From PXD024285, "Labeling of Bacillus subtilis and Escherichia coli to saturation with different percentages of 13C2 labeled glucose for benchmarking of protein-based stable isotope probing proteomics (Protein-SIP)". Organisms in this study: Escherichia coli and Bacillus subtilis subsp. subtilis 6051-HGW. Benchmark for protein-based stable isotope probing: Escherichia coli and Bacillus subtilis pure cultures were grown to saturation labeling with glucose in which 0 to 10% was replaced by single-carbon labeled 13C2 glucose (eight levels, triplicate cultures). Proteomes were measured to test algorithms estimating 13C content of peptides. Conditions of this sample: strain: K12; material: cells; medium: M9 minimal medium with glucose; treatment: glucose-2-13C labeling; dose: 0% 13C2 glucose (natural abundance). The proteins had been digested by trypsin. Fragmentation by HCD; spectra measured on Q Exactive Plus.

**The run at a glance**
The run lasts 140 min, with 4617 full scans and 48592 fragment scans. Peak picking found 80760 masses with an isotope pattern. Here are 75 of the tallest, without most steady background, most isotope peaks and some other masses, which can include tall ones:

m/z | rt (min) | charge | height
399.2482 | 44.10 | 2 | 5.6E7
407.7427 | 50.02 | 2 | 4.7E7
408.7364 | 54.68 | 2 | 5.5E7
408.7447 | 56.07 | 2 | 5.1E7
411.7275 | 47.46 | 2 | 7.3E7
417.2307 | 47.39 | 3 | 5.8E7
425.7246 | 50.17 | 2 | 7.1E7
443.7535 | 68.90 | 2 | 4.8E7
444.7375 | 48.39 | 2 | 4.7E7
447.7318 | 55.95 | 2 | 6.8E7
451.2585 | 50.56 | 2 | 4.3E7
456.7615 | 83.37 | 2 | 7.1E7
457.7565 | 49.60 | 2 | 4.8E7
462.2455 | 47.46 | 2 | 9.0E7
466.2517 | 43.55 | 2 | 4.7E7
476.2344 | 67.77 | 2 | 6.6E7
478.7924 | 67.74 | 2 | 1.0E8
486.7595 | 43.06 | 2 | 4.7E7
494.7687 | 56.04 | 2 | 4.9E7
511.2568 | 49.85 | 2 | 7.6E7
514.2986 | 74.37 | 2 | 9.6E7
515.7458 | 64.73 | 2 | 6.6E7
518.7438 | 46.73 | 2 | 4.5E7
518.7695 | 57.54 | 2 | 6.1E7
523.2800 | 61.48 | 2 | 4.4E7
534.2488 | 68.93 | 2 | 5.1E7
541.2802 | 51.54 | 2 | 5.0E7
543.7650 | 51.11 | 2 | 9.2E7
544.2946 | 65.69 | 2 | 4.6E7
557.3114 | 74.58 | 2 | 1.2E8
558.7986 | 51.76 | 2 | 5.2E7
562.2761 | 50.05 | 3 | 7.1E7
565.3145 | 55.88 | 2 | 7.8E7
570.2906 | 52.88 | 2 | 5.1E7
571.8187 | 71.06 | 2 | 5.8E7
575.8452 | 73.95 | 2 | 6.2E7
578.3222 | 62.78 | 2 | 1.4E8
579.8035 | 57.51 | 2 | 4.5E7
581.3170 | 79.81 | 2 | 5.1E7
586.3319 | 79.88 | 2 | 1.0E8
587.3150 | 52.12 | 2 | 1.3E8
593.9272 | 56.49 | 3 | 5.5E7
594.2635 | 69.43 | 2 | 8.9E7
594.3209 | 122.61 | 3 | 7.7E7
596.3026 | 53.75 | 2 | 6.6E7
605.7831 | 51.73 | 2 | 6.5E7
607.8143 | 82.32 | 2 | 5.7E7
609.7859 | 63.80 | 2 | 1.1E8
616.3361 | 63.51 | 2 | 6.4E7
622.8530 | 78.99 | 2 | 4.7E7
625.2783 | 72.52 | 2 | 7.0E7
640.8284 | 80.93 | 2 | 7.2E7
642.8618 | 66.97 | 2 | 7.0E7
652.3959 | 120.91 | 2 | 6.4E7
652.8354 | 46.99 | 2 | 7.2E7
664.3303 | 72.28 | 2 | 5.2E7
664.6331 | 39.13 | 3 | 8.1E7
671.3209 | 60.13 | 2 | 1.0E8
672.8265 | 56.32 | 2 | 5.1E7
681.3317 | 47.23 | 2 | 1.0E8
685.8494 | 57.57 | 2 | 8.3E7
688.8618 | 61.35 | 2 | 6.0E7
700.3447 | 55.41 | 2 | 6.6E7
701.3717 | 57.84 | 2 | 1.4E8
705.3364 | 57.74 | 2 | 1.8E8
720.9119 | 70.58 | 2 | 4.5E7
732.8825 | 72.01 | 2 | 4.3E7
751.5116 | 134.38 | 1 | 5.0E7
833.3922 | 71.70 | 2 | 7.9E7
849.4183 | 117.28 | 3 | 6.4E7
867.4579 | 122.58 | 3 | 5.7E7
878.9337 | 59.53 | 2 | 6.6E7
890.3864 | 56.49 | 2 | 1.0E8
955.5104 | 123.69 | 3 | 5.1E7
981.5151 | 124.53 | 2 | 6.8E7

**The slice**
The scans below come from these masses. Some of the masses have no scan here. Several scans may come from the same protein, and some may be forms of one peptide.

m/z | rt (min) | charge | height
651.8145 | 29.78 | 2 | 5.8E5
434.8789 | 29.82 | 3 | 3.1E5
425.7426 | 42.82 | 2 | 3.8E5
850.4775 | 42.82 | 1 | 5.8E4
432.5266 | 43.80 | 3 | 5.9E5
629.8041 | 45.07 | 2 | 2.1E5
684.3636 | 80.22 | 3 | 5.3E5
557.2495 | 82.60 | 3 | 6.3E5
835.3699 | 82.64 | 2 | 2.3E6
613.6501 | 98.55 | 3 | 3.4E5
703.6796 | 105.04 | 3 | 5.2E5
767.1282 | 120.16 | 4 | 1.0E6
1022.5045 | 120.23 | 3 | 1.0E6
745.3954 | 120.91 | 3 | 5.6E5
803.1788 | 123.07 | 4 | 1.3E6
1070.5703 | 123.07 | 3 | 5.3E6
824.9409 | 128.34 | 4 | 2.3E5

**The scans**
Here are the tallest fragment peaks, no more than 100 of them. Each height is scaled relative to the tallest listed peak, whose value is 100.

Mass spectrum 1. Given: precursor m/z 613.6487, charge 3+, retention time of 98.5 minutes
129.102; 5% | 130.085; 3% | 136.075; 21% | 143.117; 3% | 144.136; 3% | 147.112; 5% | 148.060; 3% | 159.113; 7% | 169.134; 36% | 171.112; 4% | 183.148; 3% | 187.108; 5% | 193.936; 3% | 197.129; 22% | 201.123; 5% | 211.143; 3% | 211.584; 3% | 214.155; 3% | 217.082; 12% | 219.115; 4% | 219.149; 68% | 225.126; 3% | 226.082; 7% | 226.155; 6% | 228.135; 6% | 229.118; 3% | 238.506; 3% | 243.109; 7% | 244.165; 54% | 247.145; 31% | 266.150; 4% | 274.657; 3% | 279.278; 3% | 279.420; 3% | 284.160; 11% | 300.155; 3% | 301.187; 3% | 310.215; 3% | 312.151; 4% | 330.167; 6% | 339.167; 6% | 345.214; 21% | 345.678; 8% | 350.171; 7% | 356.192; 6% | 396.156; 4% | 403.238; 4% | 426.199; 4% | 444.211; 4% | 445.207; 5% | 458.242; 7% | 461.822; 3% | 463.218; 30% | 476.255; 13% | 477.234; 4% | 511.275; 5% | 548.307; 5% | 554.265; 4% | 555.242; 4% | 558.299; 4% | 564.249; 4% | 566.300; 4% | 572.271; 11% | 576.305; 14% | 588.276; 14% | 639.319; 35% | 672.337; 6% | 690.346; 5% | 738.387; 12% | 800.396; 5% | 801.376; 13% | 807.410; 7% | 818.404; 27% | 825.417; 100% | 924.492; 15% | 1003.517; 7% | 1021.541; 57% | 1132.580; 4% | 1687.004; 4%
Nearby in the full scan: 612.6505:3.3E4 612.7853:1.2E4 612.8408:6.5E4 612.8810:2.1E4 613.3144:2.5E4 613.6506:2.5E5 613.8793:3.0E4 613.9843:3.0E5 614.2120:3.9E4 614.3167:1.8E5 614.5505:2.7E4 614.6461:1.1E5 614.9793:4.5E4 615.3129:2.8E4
Peak labels:
147.112  y1 +K
244.165  y2 +P
345.214  y3 +T
476.255  y4 +M
639.319  y5 +Y
738.387  y6 +V
825.417  y7 +S
924.492  y8 +V
1021.541  y9 +P
511.275  y9 2+
247.145  b2 +FV
463.218  b4 +TD
576.305  b5 +L
690.346  b6 +N
818.404  b7 +Q
129.102  y1-H2O
130.085  y1-NH3
226.155  y2-H2O
458.242  y4-H2O
807.410  y7-H2O
1132.580  y10-NH3
566.300  y10-H2O 2+
445.207  b4-H2O
558.299  b5-H2O
672.337  b6-H2O
800.396  b7-H2O
801.376  b7-NH3
219.149  a2
548.307  a5
159.113  internal VS-CO
169.134  internal PV-CO
187.108  internal VS
197.129  internal PV
201.123  internal VT
217.082  internal TD
228.135  internal LN
229.118  internal DL
243.109  internal NQ
266.150  internal PVS-H2O
284.160  internal PVS
330.167  internal TDL
350.171  internal SVY
356.192  internal LNQ
396.156  internal YMT
444.211  internal TDLN
136.075  Imm-Y
Call: FVTDLNQPVSVYMTPK
Probability correct: 99%
Source protein: Inosine-5'-monophosphate dehydrogenase (guaB, P0ADG8)

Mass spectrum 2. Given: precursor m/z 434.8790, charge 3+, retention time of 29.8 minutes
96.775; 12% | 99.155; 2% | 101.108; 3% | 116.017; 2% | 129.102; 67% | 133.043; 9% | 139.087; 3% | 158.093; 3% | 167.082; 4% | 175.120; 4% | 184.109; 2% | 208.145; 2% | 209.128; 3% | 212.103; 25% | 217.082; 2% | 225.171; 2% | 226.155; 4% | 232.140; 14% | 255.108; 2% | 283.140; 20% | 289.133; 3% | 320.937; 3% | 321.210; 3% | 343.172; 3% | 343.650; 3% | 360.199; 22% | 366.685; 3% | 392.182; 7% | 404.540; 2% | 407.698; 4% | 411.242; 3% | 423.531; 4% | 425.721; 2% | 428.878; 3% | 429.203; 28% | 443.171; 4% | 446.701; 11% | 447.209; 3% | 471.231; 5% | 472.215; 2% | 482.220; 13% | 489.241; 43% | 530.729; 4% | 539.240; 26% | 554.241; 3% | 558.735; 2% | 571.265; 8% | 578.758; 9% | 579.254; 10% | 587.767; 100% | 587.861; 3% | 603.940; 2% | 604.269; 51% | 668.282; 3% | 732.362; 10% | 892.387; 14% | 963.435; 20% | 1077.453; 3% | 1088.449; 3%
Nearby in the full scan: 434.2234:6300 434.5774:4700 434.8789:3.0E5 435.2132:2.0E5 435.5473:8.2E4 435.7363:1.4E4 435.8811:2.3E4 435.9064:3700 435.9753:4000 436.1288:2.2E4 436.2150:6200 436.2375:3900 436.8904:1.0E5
Peak labels:
175.120  y1 +R
232.140  y2 +G
360.199  y3 +Q
489.241  y4 +E
604.269  y5 +D
732.362  y6 +K
366.685  y6 2+
892.387  y7 +C[+57.0215]
446.701  y7 2+
963.435  y8 +A
482.220  y8 2+
539.240  y9 2+ +N
587.767  y10 2+ +P
392.182  y10 3+
226.155  b2 +KP
571.265  b5 +NAC[+57.0215]
407.698  b7 2+ +KD
472.215  b8 2+ +E
158.093  y1-NH3
343.172  y3-NH3
471.231  y4-H2O
530.729  y9-NH3 2+
578.758  y10-H2O 2+
579.254  y10-NH3 2+
208.145  b2-H2O
209.128  b2-NH3
554.241  b5-NH3
101.108  a1
428.878  parent-H2O 3+
429.203  parent-NH3 3+
184.109  internal PN-CO
212.103  internal PN
283.140  internal PNA
289.133  internal C[+57.0215]K
443.171  internal PNAC[+57.0215]
133.043  Imm-C(cam)
Call: KPNAC[+57.0215]KDEQGR
Probability correct: 99%
Source protein: Inosine-5'-monophosphate dehydrogenase (guaB, P0ADG8)

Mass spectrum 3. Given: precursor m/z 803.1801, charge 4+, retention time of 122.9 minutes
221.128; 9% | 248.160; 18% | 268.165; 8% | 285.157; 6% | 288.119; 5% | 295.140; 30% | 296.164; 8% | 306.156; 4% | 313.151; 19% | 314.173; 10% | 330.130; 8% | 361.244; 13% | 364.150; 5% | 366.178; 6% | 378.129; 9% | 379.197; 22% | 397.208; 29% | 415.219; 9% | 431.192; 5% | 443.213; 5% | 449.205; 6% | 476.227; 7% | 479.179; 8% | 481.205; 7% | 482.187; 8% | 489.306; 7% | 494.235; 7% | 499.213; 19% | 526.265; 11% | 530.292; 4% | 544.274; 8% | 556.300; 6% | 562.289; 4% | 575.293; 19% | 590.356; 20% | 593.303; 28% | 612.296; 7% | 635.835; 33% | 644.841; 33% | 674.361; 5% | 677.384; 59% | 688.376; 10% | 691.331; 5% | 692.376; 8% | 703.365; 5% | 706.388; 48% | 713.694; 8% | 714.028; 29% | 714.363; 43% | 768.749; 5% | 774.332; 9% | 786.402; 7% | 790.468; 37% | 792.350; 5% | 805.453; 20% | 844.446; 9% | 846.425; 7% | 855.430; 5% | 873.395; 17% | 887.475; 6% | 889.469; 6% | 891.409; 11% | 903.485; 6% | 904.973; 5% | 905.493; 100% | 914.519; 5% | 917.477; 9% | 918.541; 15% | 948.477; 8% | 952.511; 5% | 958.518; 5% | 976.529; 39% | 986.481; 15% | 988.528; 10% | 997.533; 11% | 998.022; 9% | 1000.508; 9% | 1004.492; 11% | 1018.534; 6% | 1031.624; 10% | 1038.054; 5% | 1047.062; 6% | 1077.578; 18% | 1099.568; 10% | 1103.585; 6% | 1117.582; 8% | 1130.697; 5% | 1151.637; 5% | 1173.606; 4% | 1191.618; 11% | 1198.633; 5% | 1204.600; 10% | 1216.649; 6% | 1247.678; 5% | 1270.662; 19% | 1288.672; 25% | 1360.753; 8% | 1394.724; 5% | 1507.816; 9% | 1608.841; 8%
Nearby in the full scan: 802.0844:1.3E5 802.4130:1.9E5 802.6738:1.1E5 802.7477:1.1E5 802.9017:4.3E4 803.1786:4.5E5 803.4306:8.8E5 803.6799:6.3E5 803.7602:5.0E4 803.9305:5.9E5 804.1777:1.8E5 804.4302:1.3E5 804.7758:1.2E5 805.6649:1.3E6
Peak labels:
248.160  y2 +TK
361.244  y3 +L
489.306  y4 +Q
590.356  y5 +T
677.384  y6 +S
790.468  y7 +L
905.493  y8 +D
976.529  y9 +A
1077.578  y10 +T
1191.618  y11 +N
1288.672  y12 +P
644.841  y12 2+
997.533  y19 2+
1047.062  y20 2+ +V
314.173  b3 +EAL
415.219  b4 +T
562.289  b5 +F
792.350  b7 +DD
891.409  b8 +V
1004.492  b9 +L
1117.582  b10 +L
1216.649  b11 +V
1608.841  b15
855.430  b16 2+ +T
904.973  b17 2+ +V
887.475  y8-H2O
958.518  y9-H2O
530.292  y10-H2O 2+
1173.606  y11-H2O
1270.662  y12-H2O
635.835  y12-H2O 2+
692.376  y13-H2O 2+
988.528  y19-H2O 2+
1038.054  y20-H2O 2+
1151.637  y22-NH3 2+
296.164  b3-H2O
397.208  b4-H2O
544.274  b5-H2O
774.332  b7-H2O
873.395  b8-H2O
986.481  b9-H2O
1099.568  b10-H2O
1198.633  b11-H2O
846.425  b16-H2O 2+
952.511  b18-H2O 2+
268.165  internal VPA
288.119  internal TAD
295.140  internal PNT-H2O
306.156  internal PAH
313.151  internal PNT
330.130  internal DDV
364.150  internal TFD
378.129  internal FDD
443.213  internal DDVL
479.179  internal TFDD
494.235  internal PAHST
499.213  internal PNTAD
593.303  internal PAHSTV
612.296  internal PNTADL
Call: EALTFDDVLLVPAHSTVLPNTADLSTQLTK
Probability correct: 99%
Source protein: Inosine-5'-monophosphate dehydrogenase (guaB, P0ADG8)

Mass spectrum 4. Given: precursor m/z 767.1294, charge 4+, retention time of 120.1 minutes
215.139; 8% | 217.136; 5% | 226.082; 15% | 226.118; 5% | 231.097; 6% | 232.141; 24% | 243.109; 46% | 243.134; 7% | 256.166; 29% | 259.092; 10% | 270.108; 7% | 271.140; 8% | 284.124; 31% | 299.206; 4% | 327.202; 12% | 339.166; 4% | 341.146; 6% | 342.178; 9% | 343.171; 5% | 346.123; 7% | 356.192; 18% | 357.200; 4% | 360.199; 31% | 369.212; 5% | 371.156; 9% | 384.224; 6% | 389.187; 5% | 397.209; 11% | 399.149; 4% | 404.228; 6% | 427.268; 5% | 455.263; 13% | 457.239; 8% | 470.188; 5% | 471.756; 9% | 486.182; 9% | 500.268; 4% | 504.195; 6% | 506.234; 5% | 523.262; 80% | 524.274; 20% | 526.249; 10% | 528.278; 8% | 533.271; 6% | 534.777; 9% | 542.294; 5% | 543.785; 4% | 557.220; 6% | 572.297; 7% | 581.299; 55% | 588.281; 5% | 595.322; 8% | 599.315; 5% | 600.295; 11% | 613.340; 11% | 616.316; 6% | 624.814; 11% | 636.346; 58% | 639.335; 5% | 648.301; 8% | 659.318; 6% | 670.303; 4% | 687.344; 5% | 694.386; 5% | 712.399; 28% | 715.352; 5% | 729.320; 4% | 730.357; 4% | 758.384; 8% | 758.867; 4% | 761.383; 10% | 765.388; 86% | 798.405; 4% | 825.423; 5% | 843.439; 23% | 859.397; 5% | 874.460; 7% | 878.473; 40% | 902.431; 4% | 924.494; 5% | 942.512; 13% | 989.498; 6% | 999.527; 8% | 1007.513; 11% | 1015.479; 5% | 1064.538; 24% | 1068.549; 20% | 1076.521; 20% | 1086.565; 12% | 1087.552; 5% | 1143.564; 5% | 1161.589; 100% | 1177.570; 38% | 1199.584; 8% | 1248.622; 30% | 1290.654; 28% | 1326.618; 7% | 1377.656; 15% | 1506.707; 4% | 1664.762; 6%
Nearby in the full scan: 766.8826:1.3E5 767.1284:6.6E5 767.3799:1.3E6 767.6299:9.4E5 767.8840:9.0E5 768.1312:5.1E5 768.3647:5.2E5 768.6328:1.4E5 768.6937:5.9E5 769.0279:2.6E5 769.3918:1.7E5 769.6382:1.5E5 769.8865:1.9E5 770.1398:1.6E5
Peak labels:
232.141  y2 +GR
360.199  y3 +Q
523.262  y4 +Y
636.346  y5 +L
765.388  y6 +E
878.473  y7 +I
1007.513  y8 +E
1064.538  y9 +G
1161.589  y10 +P
581.299  y10 2+
1248.622  y11 +S
624.814  y11 2+
1377.656  y12 +E
1506.707  y13 +E
256.166  b3 +AIA
327.202  b4 +A
384.224  b5 +G
455.263  b6 +A
542.294  b7 +S
712.399  b9 +AV
843.439  b10 +M
942.512  b11 +V
999.527  b12 +G
1086.565  b13 +S
343.171  y3-NH3
506.234  y4-NH3
989.498  y8-H2O
572.297  y10-H2O 2+
859.397  y16-H2O 2+
595.322  b8-H2O
694.386  b9-H2O
825.423  b10-H2O
924.494  b11-H2O
1068.549  b13-H2O
1199.584  b14-H2O
299.206  a4
427.268  a6
215.139  internal EI-CO
231.097  internal TE
243.134  internal EI
259.092  internal EE
271.140  internal AAGA
284.124  internal PGE
346.123  internal EES
371.156  internal ESPG
389.187  internal SAVM
397.209  internal PGEI
526.249  internal PGEIE
639.335  internal PGEIEL
Call: AIAAGASAVMVGSMLAGTEESPGEIELYQGR
Probability correct: 99%
Source protein: Inosine-5'-monophosphate dehydrogenase (guaB, P0ADG8)

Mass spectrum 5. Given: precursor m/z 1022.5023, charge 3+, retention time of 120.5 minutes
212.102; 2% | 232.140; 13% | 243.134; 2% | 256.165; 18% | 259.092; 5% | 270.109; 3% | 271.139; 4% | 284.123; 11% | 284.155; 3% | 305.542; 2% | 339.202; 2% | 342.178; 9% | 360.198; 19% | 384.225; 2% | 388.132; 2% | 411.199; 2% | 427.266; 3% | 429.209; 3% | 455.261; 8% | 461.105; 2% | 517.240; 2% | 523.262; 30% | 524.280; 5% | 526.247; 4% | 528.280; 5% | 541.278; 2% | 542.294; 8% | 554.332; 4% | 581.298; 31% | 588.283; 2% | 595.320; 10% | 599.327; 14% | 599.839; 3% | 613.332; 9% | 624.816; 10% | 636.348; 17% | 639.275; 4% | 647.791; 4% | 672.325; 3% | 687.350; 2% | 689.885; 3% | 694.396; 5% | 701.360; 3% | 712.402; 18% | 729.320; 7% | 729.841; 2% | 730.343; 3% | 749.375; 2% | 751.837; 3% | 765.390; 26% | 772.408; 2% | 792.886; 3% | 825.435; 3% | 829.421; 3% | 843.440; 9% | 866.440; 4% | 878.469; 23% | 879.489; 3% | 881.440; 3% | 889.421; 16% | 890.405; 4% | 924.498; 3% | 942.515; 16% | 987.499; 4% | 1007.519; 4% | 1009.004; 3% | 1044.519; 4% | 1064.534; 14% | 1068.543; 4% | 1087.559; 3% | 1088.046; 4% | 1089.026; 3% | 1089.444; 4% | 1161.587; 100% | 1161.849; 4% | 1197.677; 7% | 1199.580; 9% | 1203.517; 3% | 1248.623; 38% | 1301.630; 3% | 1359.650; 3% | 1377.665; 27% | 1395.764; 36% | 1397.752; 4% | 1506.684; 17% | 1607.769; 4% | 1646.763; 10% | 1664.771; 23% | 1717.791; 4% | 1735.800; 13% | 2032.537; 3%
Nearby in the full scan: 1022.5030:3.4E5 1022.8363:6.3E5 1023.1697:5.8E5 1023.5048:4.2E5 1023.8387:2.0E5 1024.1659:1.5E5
The same neutral mass as scan 4, in a different charge state and at about the same time. Recurring here: scan 4's y7, y8, y9, y10, y10 2+, y11, y11 2+ and y12.
Peak labels:
232.140  y2 +GR
360.198  y3 +Q
523.262  y4 +Y
636.348  y5 +L
765.390  y6 +E
878.469  y7 +I
1007.519  y8 +E
1064.534  y9 +G
1161.587  y10 +P
581.298  y10 2+
1248.623  y11 +S
624.816  y11 2+
1377.665  y12 +E
1607.769  y14 +TE
1664.771  y15 +G
1735.800  y16 +A
256.165  b3 +AIA
384.225  b5 +AG
455.261  b6 +A
542.294  b7 +S
613.332  b8 +A
712.402  b9 +V
843.440  b10 +M
942.515  b11 +V
1359.650  y12-H2O
1646.763  y15-H2O
1717.791  y16-H2O
524.280  b7-H2O
595.320  b8-H2O
694.396  b9-H2O
825.435  b10-H2O
924.498  b11-H2O
1068.543  b13-H2O
1199.580  b14-H2O
427.266  a6
243.134  internal EI
259.092  internal EE
271.139  internal AAGA
284.123  internal PGE
526.247  internal PGEIE
Call: AIAAGASAVMVGSMLAGTEESPGEIELYQGR
Probability correct: 99%
Source protein: Inosine-5'-monophosphate dehydrogenase (guaB, P0ADG8)

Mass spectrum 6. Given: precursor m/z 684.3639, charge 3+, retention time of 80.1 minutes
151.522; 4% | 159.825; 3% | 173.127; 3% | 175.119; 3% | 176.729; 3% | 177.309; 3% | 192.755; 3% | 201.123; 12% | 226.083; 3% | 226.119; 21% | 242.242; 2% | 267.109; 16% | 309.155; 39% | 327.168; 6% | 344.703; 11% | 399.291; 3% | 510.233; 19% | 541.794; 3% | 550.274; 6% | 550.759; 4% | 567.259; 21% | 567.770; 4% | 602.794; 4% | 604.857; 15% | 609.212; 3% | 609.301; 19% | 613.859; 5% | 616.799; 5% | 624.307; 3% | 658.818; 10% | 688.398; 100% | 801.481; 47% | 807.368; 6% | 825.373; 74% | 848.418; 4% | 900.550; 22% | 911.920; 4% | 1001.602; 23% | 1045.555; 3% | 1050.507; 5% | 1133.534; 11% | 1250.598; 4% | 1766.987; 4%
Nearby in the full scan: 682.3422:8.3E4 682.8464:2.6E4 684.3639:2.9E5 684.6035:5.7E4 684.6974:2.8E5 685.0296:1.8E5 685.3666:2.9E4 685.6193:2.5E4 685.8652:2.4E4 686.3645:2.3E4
Peak labels:
175.119  y1 +R
688.398  y6
344.703  y6 2+
801.481  y7 +L
900.550  y8 +V
1001.602  y9 +T
613.859  y11 2+ +PQ
267.109  b2 +HE
510.233  b5 +SGV
609.301  b6 +V
825.373  b8 +TD
1250.598  b12
604.857  y11-H2O 2+
807.368  b8-H2O
567.259  b11-H2O 2+
616.799  b12-H2O 2+
173.127  internal VT-CO
201.123  internal VT
226.119  internal PQ
309.155  internal PQT-H2O
327.168  internal PQT
Call: HESGVVTDPQTVLPTTTLR
Probability correct: 99%
Source protein: Inosine-5'-monophosphate dehydrogenase (guaB, P0ADG8)

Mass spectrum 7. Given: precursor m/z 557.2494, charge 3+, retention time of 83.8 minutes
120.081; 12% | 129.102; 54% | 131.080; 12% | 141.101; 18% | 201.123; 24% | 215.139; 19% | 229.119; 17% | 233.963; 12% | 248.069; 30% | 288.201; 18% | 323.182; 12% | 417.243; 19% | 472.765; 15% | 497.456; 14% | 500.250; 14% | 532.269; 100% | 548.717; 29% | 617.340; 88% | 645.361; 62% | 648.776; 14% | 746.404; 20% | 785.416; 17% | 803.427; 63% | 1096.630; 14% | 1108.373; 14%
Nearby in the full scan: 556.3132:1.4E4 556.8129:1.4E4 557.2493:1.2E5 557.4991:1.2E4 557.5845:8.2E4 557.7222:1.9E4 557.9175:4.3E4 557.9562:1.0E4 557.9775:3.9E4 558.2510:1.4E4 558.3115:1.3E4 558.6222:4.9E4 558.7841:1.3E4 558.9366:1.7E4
Peak labels:
288.201  y2 +LR
417.243  y3 +E
532.269  y4 +D
645.361  y5 +I
323.182  y5 2+
746.404  y6 +T
803.427  y7 +G
248.069  b2 +SC[+57.0215]
785.416  y7-H2O
201.123  internal ID-CO
215.139  internal LT
229.119  internal ID
Call: SC[+57.0215]MGLTGC[+57.0215]GTIDELR
Probability correct: 99%
Source protein: Inosine-5'-monophosphate dehydrogenase (guaB, P0ADG8)

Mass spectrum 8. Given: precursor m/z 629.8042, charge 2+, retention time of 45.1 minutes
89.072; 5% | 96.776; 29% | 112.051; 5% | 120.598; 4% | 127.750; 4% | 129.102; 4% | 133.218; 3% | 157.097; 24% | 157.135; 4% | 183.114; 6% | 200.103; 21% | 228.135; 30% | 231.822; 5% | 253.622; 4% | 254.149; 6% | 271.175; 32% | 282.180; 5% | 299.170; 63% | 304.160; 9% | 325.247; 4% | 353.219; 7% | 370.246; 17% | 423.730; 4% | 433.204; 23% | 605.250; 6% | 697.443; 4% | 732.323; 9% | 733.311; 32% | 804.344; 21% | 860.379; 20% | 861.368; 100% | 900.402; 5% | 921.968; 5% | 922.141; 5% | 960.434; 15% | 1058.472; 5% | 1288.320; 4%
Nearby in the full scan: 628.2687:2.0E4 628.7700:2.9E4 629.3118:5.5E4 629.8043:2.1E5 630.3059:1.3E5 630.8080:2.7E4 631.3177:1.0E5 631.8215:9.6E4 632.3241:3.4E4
Peak labels:
304.160  y2 +ER
433.204  y3 +E
605.250  y5 +GN[+0.9840]
733.311  y7 +GA
804.344  y8 +A
861.368  y9 +G
960.434  y10 +V
157.097  b2 +VG
228.135  b3 +A
299.170  b4 +A
129.102  a2
271.175  a4
200.103  internal GAA
Call: VGAAVGAGAGN[+0.9840]EER
Probability correct: 98%
Source protein: Inosine-5'-monophosphate dehydrogenase (guaB, P0ADG8)

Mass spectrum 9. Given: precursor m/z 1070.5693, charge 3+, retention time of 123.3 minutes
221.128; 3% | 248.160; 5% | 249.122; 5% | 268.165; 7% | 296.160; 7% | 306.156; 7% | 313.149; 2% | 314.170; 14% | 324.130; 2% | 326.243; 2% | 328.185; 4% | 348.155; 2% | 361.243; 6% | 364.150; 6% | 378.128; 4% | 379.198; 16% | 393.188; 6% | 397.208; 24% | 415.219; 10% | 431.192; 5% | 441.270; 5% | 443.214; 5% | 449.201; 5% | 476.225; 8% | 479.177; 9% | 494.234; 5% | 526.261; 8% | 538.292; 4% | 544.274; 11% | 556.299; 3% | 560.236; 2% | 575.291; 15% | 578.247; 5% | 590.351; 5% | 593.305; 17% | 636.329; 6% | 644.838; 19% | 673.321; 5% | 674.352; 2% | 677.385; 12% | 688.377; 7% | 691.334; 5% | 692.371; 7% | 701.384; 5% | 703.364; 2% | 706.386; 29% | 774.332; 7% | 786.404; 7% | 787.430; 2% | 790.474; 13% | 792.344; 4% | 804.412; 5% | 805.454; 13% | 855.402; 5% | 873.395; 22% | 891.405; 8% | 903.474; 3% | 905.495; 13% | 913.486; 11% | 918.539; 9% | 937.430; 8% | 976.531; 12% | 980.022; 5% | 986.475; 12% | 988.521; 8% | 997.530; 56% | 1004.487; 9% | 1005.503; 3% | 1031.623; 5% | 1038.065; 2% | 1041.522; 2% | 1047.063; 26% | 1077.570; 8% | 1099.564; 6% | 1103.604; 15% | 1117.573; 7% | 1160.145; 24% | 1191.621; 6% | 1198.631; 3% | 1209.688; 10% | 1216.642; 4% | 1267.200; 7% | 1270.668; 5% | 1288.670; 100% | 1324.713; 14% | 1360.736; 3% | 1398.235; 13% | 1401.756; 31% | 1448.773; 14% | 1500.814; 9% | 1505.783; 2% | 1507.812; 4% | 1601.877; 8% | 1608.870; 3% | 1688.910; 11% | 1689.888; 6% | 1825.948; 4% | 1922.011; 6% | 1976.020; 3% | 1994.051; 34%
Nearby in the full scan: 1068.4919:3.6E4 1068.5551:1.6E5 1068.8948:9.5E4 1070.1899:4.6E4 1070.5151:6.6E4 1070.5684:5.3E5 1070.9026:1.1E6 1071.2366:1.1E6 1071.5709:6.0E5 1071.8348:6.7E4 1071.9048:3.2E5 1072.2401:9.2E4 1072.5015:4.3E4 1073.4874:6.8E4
Same neutral mass as scan 3, in a different charge state and at about the same time. Shared peaks include that scan's y8, y9, y10, y11, y12, y12 2+, y19 2+ and y20 2+.
Peak labels:
248.160  y2 +TK
361.243  y3 +L
590.351  y5 +TQ
677.385  y6 +S
790.474  y7 +L
905.495  y8 +D
976.531  y9 +A
1077.570  y10 +T
1191.621  y11 +N
1288.670  y12 +P
644.838  y12 2+
1401.756  y13 +L
701.384  y13 2+
1500.814  y14 +V
1601.877  y15 +T
1688.910  y16 +S
1825.948  y17 +H
913.486  y17 2+
1994.051  y19 +PA
997.530  y19 2+
1047.063  y20 2+ +V
1103.604  y21 2+ +L
1160.145  y22 2+ +L
1209.688  y23 2+ +V
1267.200  y24 2+ +D
1324.713  y25 2+ +D
1398.235  y26 2+ +F
1448.773  y27 2+ +T
314.170  b3 +EAL
415.219  b4 +T
792.344  b7 +FDD
891.405  b8 +V
1004.487  b9 +L
1117.573  b10 +L
1216.642  b11 +V
1922.011  b18
1270.668  y12-H2O
636.329  y12-NH3 2+
692.371  y13-H2O 2+
1976.020  y19-H2O
988.521  y19-H2O 2+
1038.065  y20-H2O 2+
296.160  b3-H2O
397.208  b4-H2O
544.274  b5-H2O
774.332  b7-H2O
873.395  b8-H2O
986.475  b9-H2O
1099.564  b10-H2O
1198.631  b11-H2O
221.128  internal TF-CO
249.122  internal TF
268.165  internal VPA
306.156  internal PAH
313.149  internal PNT
326.243  internal VLL
328.185  internal DVL
364.150  internal TFD
378.128  internal FDD
393.188  internal PAHS
441.270  internal DVLL
443.214  internal DDVL
479.177  internal TFDD
494.234  internal PAHST
593.305  internal PAHSTV
Call: EALTFDDVLLVPAHSTVLPNTADLSTQLTK
Probability correct: 99%
Source protein: Inosine-5'-monophosphate dehydrogenase (guaB, P0ADG8)

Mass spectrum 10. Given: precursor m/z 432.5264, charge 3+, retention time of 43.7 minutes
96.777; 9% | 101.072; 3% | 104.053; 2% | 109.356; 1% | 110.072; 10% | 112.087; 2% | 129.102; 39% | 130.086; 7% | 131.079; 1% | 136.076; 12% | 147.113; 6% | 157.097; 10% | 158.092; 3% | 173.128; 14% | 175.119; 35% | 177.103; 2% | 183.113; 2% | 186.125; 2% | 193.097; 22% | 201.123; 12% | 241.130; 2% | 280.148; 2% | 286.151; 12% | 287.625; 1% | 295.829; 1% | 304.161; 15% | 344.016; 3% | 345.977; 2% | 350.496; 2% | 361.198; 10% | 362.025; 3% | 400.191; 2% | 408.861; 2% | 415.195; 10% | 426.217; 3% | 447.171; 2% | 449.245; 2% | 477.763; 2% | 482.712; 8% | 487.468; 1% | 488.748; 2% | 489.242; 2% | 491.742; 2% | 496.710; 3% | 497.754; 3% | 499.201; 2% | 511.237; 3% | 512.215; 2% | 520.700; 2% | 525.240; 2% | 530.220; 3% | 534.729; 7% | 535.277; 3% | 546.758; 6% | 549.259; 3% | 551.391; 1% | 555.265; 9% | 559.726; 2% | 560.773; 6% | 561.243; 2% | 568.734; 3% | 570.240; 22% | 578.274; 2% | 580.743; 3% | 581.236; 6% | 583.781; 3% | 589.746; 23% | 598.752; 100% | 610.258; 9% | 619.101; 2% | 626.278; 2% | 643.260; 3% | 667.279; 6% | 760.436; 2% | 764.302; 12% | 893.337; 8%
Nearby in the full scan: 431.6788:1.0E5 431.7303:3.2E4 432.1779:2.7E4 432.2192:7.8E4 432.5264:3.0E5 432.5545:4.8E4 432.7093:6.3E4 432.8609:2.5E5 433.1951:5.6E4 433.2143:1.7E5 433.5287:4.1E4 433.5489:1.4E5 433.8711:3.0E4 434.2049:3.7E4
Peak labels:
175.119  y1 +R
304.161  y2 +E
499.201  y10 2+
570.240  y12 2+ +AA
598.752  y13 2+ +G
157.097  b2 +VG
158.092  y1-NH3
286.151  y2-H2O
589.746  y13-H2O 2+
129.102  a2
112.087  Imm-R-NH3
Call: VGAAVGAGAGNEER with a calcium ion in place of two protons (+37.947 Da); the site is not settled
Probability correct: 25%
Source protein: Inosine-5'-monophosphate dehydrogenase (guaB, P0ADG8), if the peptide is right

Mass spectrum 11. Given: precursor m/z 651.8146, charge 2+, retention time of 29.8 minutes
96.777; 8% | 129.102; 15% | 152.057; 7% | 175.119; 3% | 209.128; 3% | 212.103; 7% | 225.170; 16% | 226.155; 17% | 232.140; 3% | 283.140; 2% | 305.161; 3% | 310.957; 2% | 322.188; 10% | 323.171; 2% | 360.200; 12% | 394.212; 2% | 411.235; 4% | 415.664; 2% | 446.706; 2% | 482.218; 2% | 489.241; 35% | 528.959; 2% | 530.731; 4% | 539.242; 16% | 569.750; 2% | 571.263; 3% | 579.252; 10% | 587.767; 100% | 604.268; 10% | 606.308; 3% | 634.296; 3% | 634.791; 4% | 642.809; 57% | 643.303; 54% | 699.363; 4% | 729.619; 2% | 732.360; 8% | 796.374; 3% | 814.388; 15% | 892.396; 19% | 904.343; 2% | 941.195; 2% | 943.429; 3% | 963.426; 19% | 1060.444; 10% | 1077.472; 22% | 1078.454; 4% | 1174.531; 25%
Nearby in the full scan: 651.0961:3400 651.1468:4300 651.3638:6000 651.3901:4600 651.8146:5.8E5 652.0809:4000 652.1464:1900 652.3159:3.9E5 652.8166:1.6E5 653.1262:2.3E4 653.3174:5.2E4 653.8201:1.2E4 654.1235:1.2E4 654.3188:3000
The same neutral mass as scan 2, in a different charge state and at about the same time. The peaks in common include scan 2's y5, y6, y7, y7 2+, y8, y8 2+, y9 2+ and y10 2+.
Peak labels:
175.119  y1 +R
232.140  y2 +G
360.200  y3 +Q
489.241  y4 +E
604.268  y5 +D
732.360  y6 +K
892.396  y7 +C[+57.0215]
446.706  y7 2+
963.426  y8 +A
482.218  y8 2+
1077.472  y9 +N
539.242  y9 2+
1174.531  y10 +P
587.767  y10 2+
226.155  b2 +KP
411.235  b4 +NA
571.263  b5 +C[+57.0215]
699.363  b6 +K
814.388  b7 +D
943.429  b8 +E
1060.444  y9-NH3
530.731  y9-NH3 2+
579.252  y10-NH3 2+
209.128  b2-NH3
322.188  b3-H2O
323.171  b3-NH3
394.212  b4-NH3
796.374  b7-H2O
642.809  parent-H2O 2+
643.303  parent-NH3 2+
212.103  internal PN
283.140  internal PNA
Call: KPNAC[+57.0215]KDEQGR
Probability correct: 99%
Source protein: Inosine-5'-monophosphate dehydrogenase (guaB, P0ADG8)

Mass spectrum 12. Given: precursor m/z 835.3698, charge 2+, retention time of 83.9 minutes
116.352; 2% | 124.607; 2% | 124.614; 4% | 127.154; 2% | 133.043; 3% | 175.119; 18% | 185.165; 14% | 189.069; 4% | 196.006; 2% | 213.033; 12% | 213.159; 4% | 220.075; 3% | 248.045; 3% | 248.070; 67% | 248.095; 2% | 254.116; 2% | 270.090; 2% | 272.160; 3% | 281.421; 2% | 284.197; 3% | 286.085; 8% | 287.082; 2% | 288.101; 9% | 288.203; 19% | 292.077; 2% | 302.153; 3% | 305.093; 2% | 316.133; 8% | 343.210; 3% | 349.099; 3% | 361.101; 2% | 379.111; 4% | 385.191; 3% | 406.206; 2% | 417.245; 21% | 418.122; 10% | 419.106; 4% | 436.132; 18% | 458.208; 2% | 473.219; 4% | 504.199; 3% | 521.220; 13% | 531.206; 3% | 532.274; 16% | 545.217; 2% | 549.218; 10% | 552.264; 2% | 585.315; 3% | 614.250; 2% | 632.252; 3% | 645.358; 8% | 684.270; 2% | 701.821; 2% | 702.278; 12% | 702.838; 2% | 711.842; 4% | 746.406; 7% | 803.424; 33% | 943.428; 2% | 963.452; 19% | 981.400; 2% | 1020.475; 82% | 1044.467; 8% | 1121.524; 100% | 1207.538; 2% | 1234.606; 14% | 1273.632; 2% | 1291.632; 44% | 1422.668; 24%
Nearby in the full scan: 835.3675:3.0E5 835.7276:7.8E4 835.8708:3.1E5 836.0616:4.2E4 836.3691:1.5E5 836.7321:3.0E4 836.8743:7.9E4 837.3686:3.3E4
Same neutral mass as scan 7, at another charge and at about the same time. The peaks in common include scan 7's b2, y2, y3, y4, y5, y6 and y7.
Peak labels:
175.119  y1 +R
288.203  y2 +L
417.245  y3 +E
532.274  y4 +D
645.358  y5 +I
746.406  y6 +T
803.424  y7 +G
963.452  y8 +C[+57.0215]
1020.475  y9 +G
1121.524  y10 +T
1234.606  y11 +L
1291.632  y12 +G
1422.668  y13 +M
711.842  y13 2+
248.070  b2 +SC[+57.0215]
379.111  b3 +M
436.132  b4 +G
549.218  b5 +L
552.264  y10-H2O 2+
1273.632  y12-H2O
702.838  y13-H2O 2+
361.101  b3-H2O
418.122  b4-H2O
531.206  b5-H2O
632.252  b6-H2O
220.075  a2
521.220  a5
189.069  internal MG
272.160  internal GLT
292.077  internal C[+57.0215]M
302.153  internal MGL
349.099  internal C[+57.0215]MG
133.043  Imm-C(cam)
Call: SC[+57.0215]MGLTGC[+57.0215]GTIDELR
Probability correct: 99%
Source protein: Inosine-5'-monophosphate dehydrogenase (guaB, P0ADG8)

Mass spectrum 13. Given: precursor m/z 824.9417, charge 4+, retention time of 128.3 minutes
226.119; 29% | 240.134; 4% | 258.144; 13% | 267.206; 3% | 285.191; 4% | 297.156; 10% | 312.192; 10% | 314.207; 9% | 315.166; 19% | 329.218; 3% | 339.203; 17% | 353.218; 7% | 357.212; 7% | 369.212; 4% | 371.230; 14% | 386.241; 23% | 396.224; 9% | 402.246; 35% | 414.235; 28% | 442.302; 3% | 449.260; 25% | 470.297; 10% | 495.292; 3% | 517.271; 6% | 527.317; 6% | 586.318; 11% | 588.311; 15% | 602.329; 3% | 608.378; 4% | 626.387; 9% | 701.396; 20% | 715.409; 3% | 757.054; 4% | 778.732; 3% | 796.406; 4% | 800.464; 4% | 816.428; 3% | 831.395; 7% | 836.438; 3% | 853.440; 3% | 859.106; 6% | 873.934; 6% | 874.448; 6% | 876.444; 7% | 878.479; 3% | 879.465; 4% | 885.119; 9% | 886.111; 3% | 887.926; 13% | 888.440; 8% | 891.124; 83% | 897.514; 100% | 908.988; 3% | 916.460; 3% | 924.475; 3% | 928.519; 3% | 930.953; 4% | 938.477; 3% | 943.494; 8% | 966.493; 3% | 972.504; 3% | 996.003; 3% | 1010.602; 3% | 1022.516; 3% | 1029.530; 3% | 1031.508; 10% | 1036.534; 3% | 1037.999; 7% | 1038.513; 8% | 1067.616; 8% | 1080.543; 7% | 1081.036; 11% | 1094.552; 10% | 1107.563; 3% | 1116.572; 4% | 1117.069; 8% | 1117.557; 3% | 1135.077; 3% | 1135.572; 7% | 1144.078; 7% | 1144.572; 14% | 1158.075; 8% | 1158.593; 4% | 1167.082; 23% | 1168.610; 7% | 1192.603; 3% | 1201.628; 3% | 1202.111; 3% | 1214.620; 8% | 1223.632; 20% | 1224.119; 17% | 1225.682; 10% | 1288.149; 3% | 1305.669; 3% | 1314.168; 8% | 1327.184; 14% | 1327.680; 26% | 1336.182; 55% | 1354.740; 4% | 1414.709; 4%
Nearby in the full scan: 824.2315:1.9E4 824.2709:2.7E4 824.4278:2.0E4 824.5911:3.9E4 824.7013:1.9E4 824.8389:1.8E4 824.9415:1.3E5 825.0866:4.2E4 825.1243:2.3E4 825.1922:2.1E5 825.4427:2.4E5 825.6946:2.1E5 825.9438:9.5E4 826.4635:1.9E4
Peak labels:
402.246  y4
517.271  y5 +D
588.311  y6 +A
701.396  y7 +I
800.464  y8 +V
897.514  y9 +P
449.260  y9 2+
1010.602  y10 +I
1067.616  y11 +G
1225.682  y13 +GT
1354.740  y14 +E
853.440  y17 2+ +E[+37.9469]AL
938.477  y19 2+ +AV
996.003  y20 2+ +D
1031.508  y21 2+ +A
1081.036  y22 2+ +V
1116.572  y23 2+ +A
1167.082  y24 2+ +T
1223.632  y25 2+ +I
1336.182  y27 2+ +PQ
314.207  b3 +IVT
371.230  b4 +G
470.297  b5 +V
527.317  b6 +G
626.387  b7 +V
1022.516  y21-H2O 2+
1107.563  y23-H2O 2+
1158.075  y24-H2O 2+
1158.593  y24-NH3 2+
1214.620  y25-H2O 2+
1327.184  y27-H2O 2+
1327.680  y27-NH3 2+
353.218  b4-H2O
608.378  b7-H2O
442.302  a5
226.119  internal PQ
240.134  internal VTG-H2O
258.144  internal VTG
315.166  internal TGVG
339.203  internal PQI
357.212  internal VTGV
369.212  internal TGIP
414.235  internal QITA
1117.069  y23 2+ isotope
Call: IVTGVGVPQITAVADAVEALEGTGIPVIADGGIR plus a calcium ion in place of two protons (+37.947 Da), site not determined
Probability correct: 90%
Source protein: Inosine-5'-monophosphate dehydrogenase (guaB, P0ADG8)

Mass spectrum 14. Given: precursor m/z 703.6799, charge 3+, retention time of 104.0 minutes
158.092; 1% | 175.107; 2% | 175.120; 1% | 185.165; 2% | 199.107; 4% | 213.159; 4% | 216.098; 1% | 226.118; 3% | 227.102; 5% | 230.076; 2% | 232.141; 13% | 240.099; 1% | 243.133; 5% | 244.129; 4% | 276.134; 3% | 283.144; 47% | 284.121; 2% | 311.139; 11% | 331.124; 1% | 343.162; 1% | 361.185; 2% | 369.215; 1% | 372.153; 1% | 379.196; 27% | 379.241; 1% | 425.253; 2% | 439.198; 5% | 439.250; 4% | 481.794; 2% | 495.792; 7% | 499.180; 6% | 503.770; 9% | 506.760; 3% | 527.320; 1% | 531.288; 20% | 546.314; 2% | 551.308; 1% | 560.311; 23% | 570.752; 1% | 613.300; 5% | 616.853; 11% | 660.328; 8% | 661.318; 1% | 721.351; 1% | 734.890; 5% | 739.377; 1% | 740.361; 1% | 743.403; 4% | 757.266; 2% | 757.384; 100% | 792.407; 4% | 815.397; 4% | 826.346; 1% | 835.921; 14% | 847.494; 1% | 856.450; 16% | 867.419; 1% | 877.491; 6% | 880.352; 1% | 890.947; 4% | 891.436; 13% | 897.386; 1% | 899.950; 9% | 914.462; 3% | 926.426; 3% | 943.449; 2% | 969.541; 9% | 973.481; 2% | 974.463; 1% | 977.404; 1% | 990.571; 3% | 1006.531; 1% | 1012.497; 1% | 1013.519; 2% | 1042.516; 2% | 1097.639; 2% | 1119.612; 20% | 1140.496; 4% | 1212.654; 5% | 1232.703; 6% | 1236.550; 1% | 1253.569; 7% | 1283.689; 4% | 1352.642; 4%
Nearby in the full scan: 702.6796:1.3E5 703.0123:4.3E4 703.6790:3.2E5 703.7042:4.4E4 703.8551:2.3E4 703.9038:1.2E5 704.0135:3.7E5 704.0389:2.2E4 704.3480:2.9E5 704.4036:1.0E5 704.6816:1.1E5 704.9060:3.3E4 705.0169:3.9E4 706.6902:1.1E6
Peak labels:
175.120  y1 +R
232.141  y2 +G
361.185  y3 +E
531.288  y5 +GI
660.328  y6 +E
757.384  y7 +P
379.196  y7 2+
856.450  y8 +V
969.541  y9 +L
1097.639  y10 +K
1212.654  y11 +D
1283.689  y12 +A
734.890  y14 2+ +NA
792.407  y15 2+ +D
835.921  y16 2+ +S
899.950  y17 2+ +Q
973.481  y18 2+ +F
311.139  b2 +YF
439.198  b3 +Q
826.346  b7
897.386  b8 +A
1140.496  b10 +DK
570.752  b10 2+
1253.569  b11 +L
1352.642  b12 +V
158.092  y1-NH3
739.377  y7-H2O
740.361  y7-NH3
890.947  y17-H2O 2+
891.436  y17-NH3 2+
880.352  b8-NH3
1236.550  b11-NH3
283.144  a2
185.165  internal LV-CO
199.107  internal PE-CO
213.159  internal LV
216.098  internal QS
227.102  internal PE
230.076  internal DN
243.133  internal IE
244.129  internal DK
276.134  internal FQ
331.124  internal QSD
372.153  internal DNAA
Call: YFQSDNAADKLVPEGIEGR
Probability correct: 99%
Source protein: Inosine-5'-monophosphate dehydrogenase (guaB, P0ADG8)
Probable second peptide in the scan: IGRPPEQVLEIVG (2+, m/z 703.90): y2 175.107, b8 877.491, b9 990.571, b10 1119.612, b11 1232.703

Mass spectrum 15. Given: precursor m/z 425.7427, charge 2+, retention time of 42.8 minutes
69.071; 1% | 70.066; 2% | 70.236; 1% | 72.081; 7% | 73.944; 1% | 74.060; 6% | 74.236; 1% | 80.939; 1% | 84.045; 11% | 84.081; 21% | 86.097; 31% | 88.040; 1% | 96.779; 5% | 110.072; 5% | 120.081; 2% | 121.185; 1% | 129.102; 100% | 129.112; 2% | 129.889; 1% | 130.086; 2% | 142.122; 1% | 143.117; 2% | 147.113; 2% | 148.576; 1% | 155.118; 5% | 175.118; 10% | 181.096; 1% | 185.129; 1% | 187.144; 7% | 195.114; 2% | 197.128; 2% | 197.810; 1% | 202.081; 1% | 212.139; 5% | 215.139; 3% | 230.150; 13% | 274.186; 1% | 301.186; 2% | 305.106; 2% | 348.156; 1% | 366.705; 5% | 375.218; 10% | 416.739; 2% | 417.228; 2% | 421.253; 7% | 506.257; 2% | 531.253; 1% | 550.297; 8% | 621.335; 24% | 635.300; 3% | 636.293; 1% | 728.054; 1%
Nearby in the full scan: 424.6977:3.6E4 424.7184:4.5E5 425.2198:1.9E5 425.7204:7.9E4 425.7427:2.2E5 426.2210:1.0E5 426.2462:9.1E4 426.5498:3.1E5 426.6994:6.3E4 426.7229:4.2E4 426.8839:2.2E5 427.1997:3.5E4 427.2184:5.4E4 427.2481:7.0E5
Peak labels:
175.118  y1 +R
274.186  y2 +V
421.253  y3 +F
550.297  y4 +E
621.335  y5 +A
375.218  y6 2+ +K
230.150  b2 +TK
301.186  b3 +A
366.705  y6-NH3 2+
212.139  b2-H2O
74.060  a1
416.739  parent-H2O 2+
417.228  parent-NH3 2+
348.156  internal AEF
72.081  Imm-V
84.045  Imm-E-H2O
84.081  Imm-K-NH3
120.081  Imm-F
129.112  Imm-R
Call: TKAEFVR
Probability correct: 90%
Source protein: Inosine-5'-monophosphate dehydrogenase (guaB, P0ADG8)

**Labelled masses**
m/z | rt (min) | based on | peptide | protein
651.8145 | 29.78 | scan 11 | KPNAC[+57.0215]KDEQGR | guaB
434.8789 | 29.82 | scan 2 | KPNAC[+57.0215]KDEQGR | guaB
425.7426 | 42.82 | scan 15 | TKAEFVR | guaB
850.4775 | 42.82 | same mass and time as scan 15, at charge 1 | TKAEFVR | guaB
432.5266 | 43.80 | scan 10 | VGAAVGAGAGNEER with a calcium ion in place of two protons (+37.947 Da); the site is not settled (only a guess) | guaB, if the peptide is right
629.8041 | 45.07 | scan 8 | VGAAVGAGAGN[+0.9840]EER | guaB
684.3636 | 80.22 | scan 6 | HESGVVTDPQTVLPTTTLR | guaB
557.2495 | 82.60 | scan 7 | SC[+57.0215]MGLTGC[+57.0215]GTIDELR | guaB
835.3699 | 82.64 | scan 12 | SC[+57.0215]MGLTGC[+57.0215]GTIDELR | guaB
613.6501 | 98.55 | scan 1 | FVTDLNQPVSVYMTPK | guaB
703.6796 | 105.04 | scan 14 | YFQSDNAADKLVPEGIEGR | guaB
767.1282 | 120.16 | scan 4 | AIAAGASAVMVGSMLAGTEESPGEIELYQGR | guaB
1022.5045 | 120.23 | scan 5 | AIAAGASAVMVGSMLAGTEESPGEIELYQGR | guaB
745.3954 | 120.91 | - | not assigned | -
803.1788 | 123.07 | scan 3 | EALTFDDVLLVPAHSTVLPNTADLSTQLTK | guaB
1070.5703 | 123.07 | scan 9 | EALTFDDVLLVPAHSTVLPNTADLSTQLTK | guaB
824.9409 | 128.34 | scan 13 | IVTGVGVPQITAVADAVEALEGTGIPVIADGGIR and a calcium ion in place of two protons (+37.947 Da), position not fixed by the fragments | guaB

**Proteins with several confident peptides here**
- Scans 1, 2, 3, 4, 5, 6, 7, 8, 9, 11, 12, 13, 14 and 15: 10 peptides of Inosine-5'-monophosphate dehydrogenase (guaB, P0ADG8). These scans cover residues 7-36, 89-107, 141-156, 207-217, 220-233, 309-342, 350-380, 402-420 and 440-461 of its 488 residues. Scan 10 may belong here too.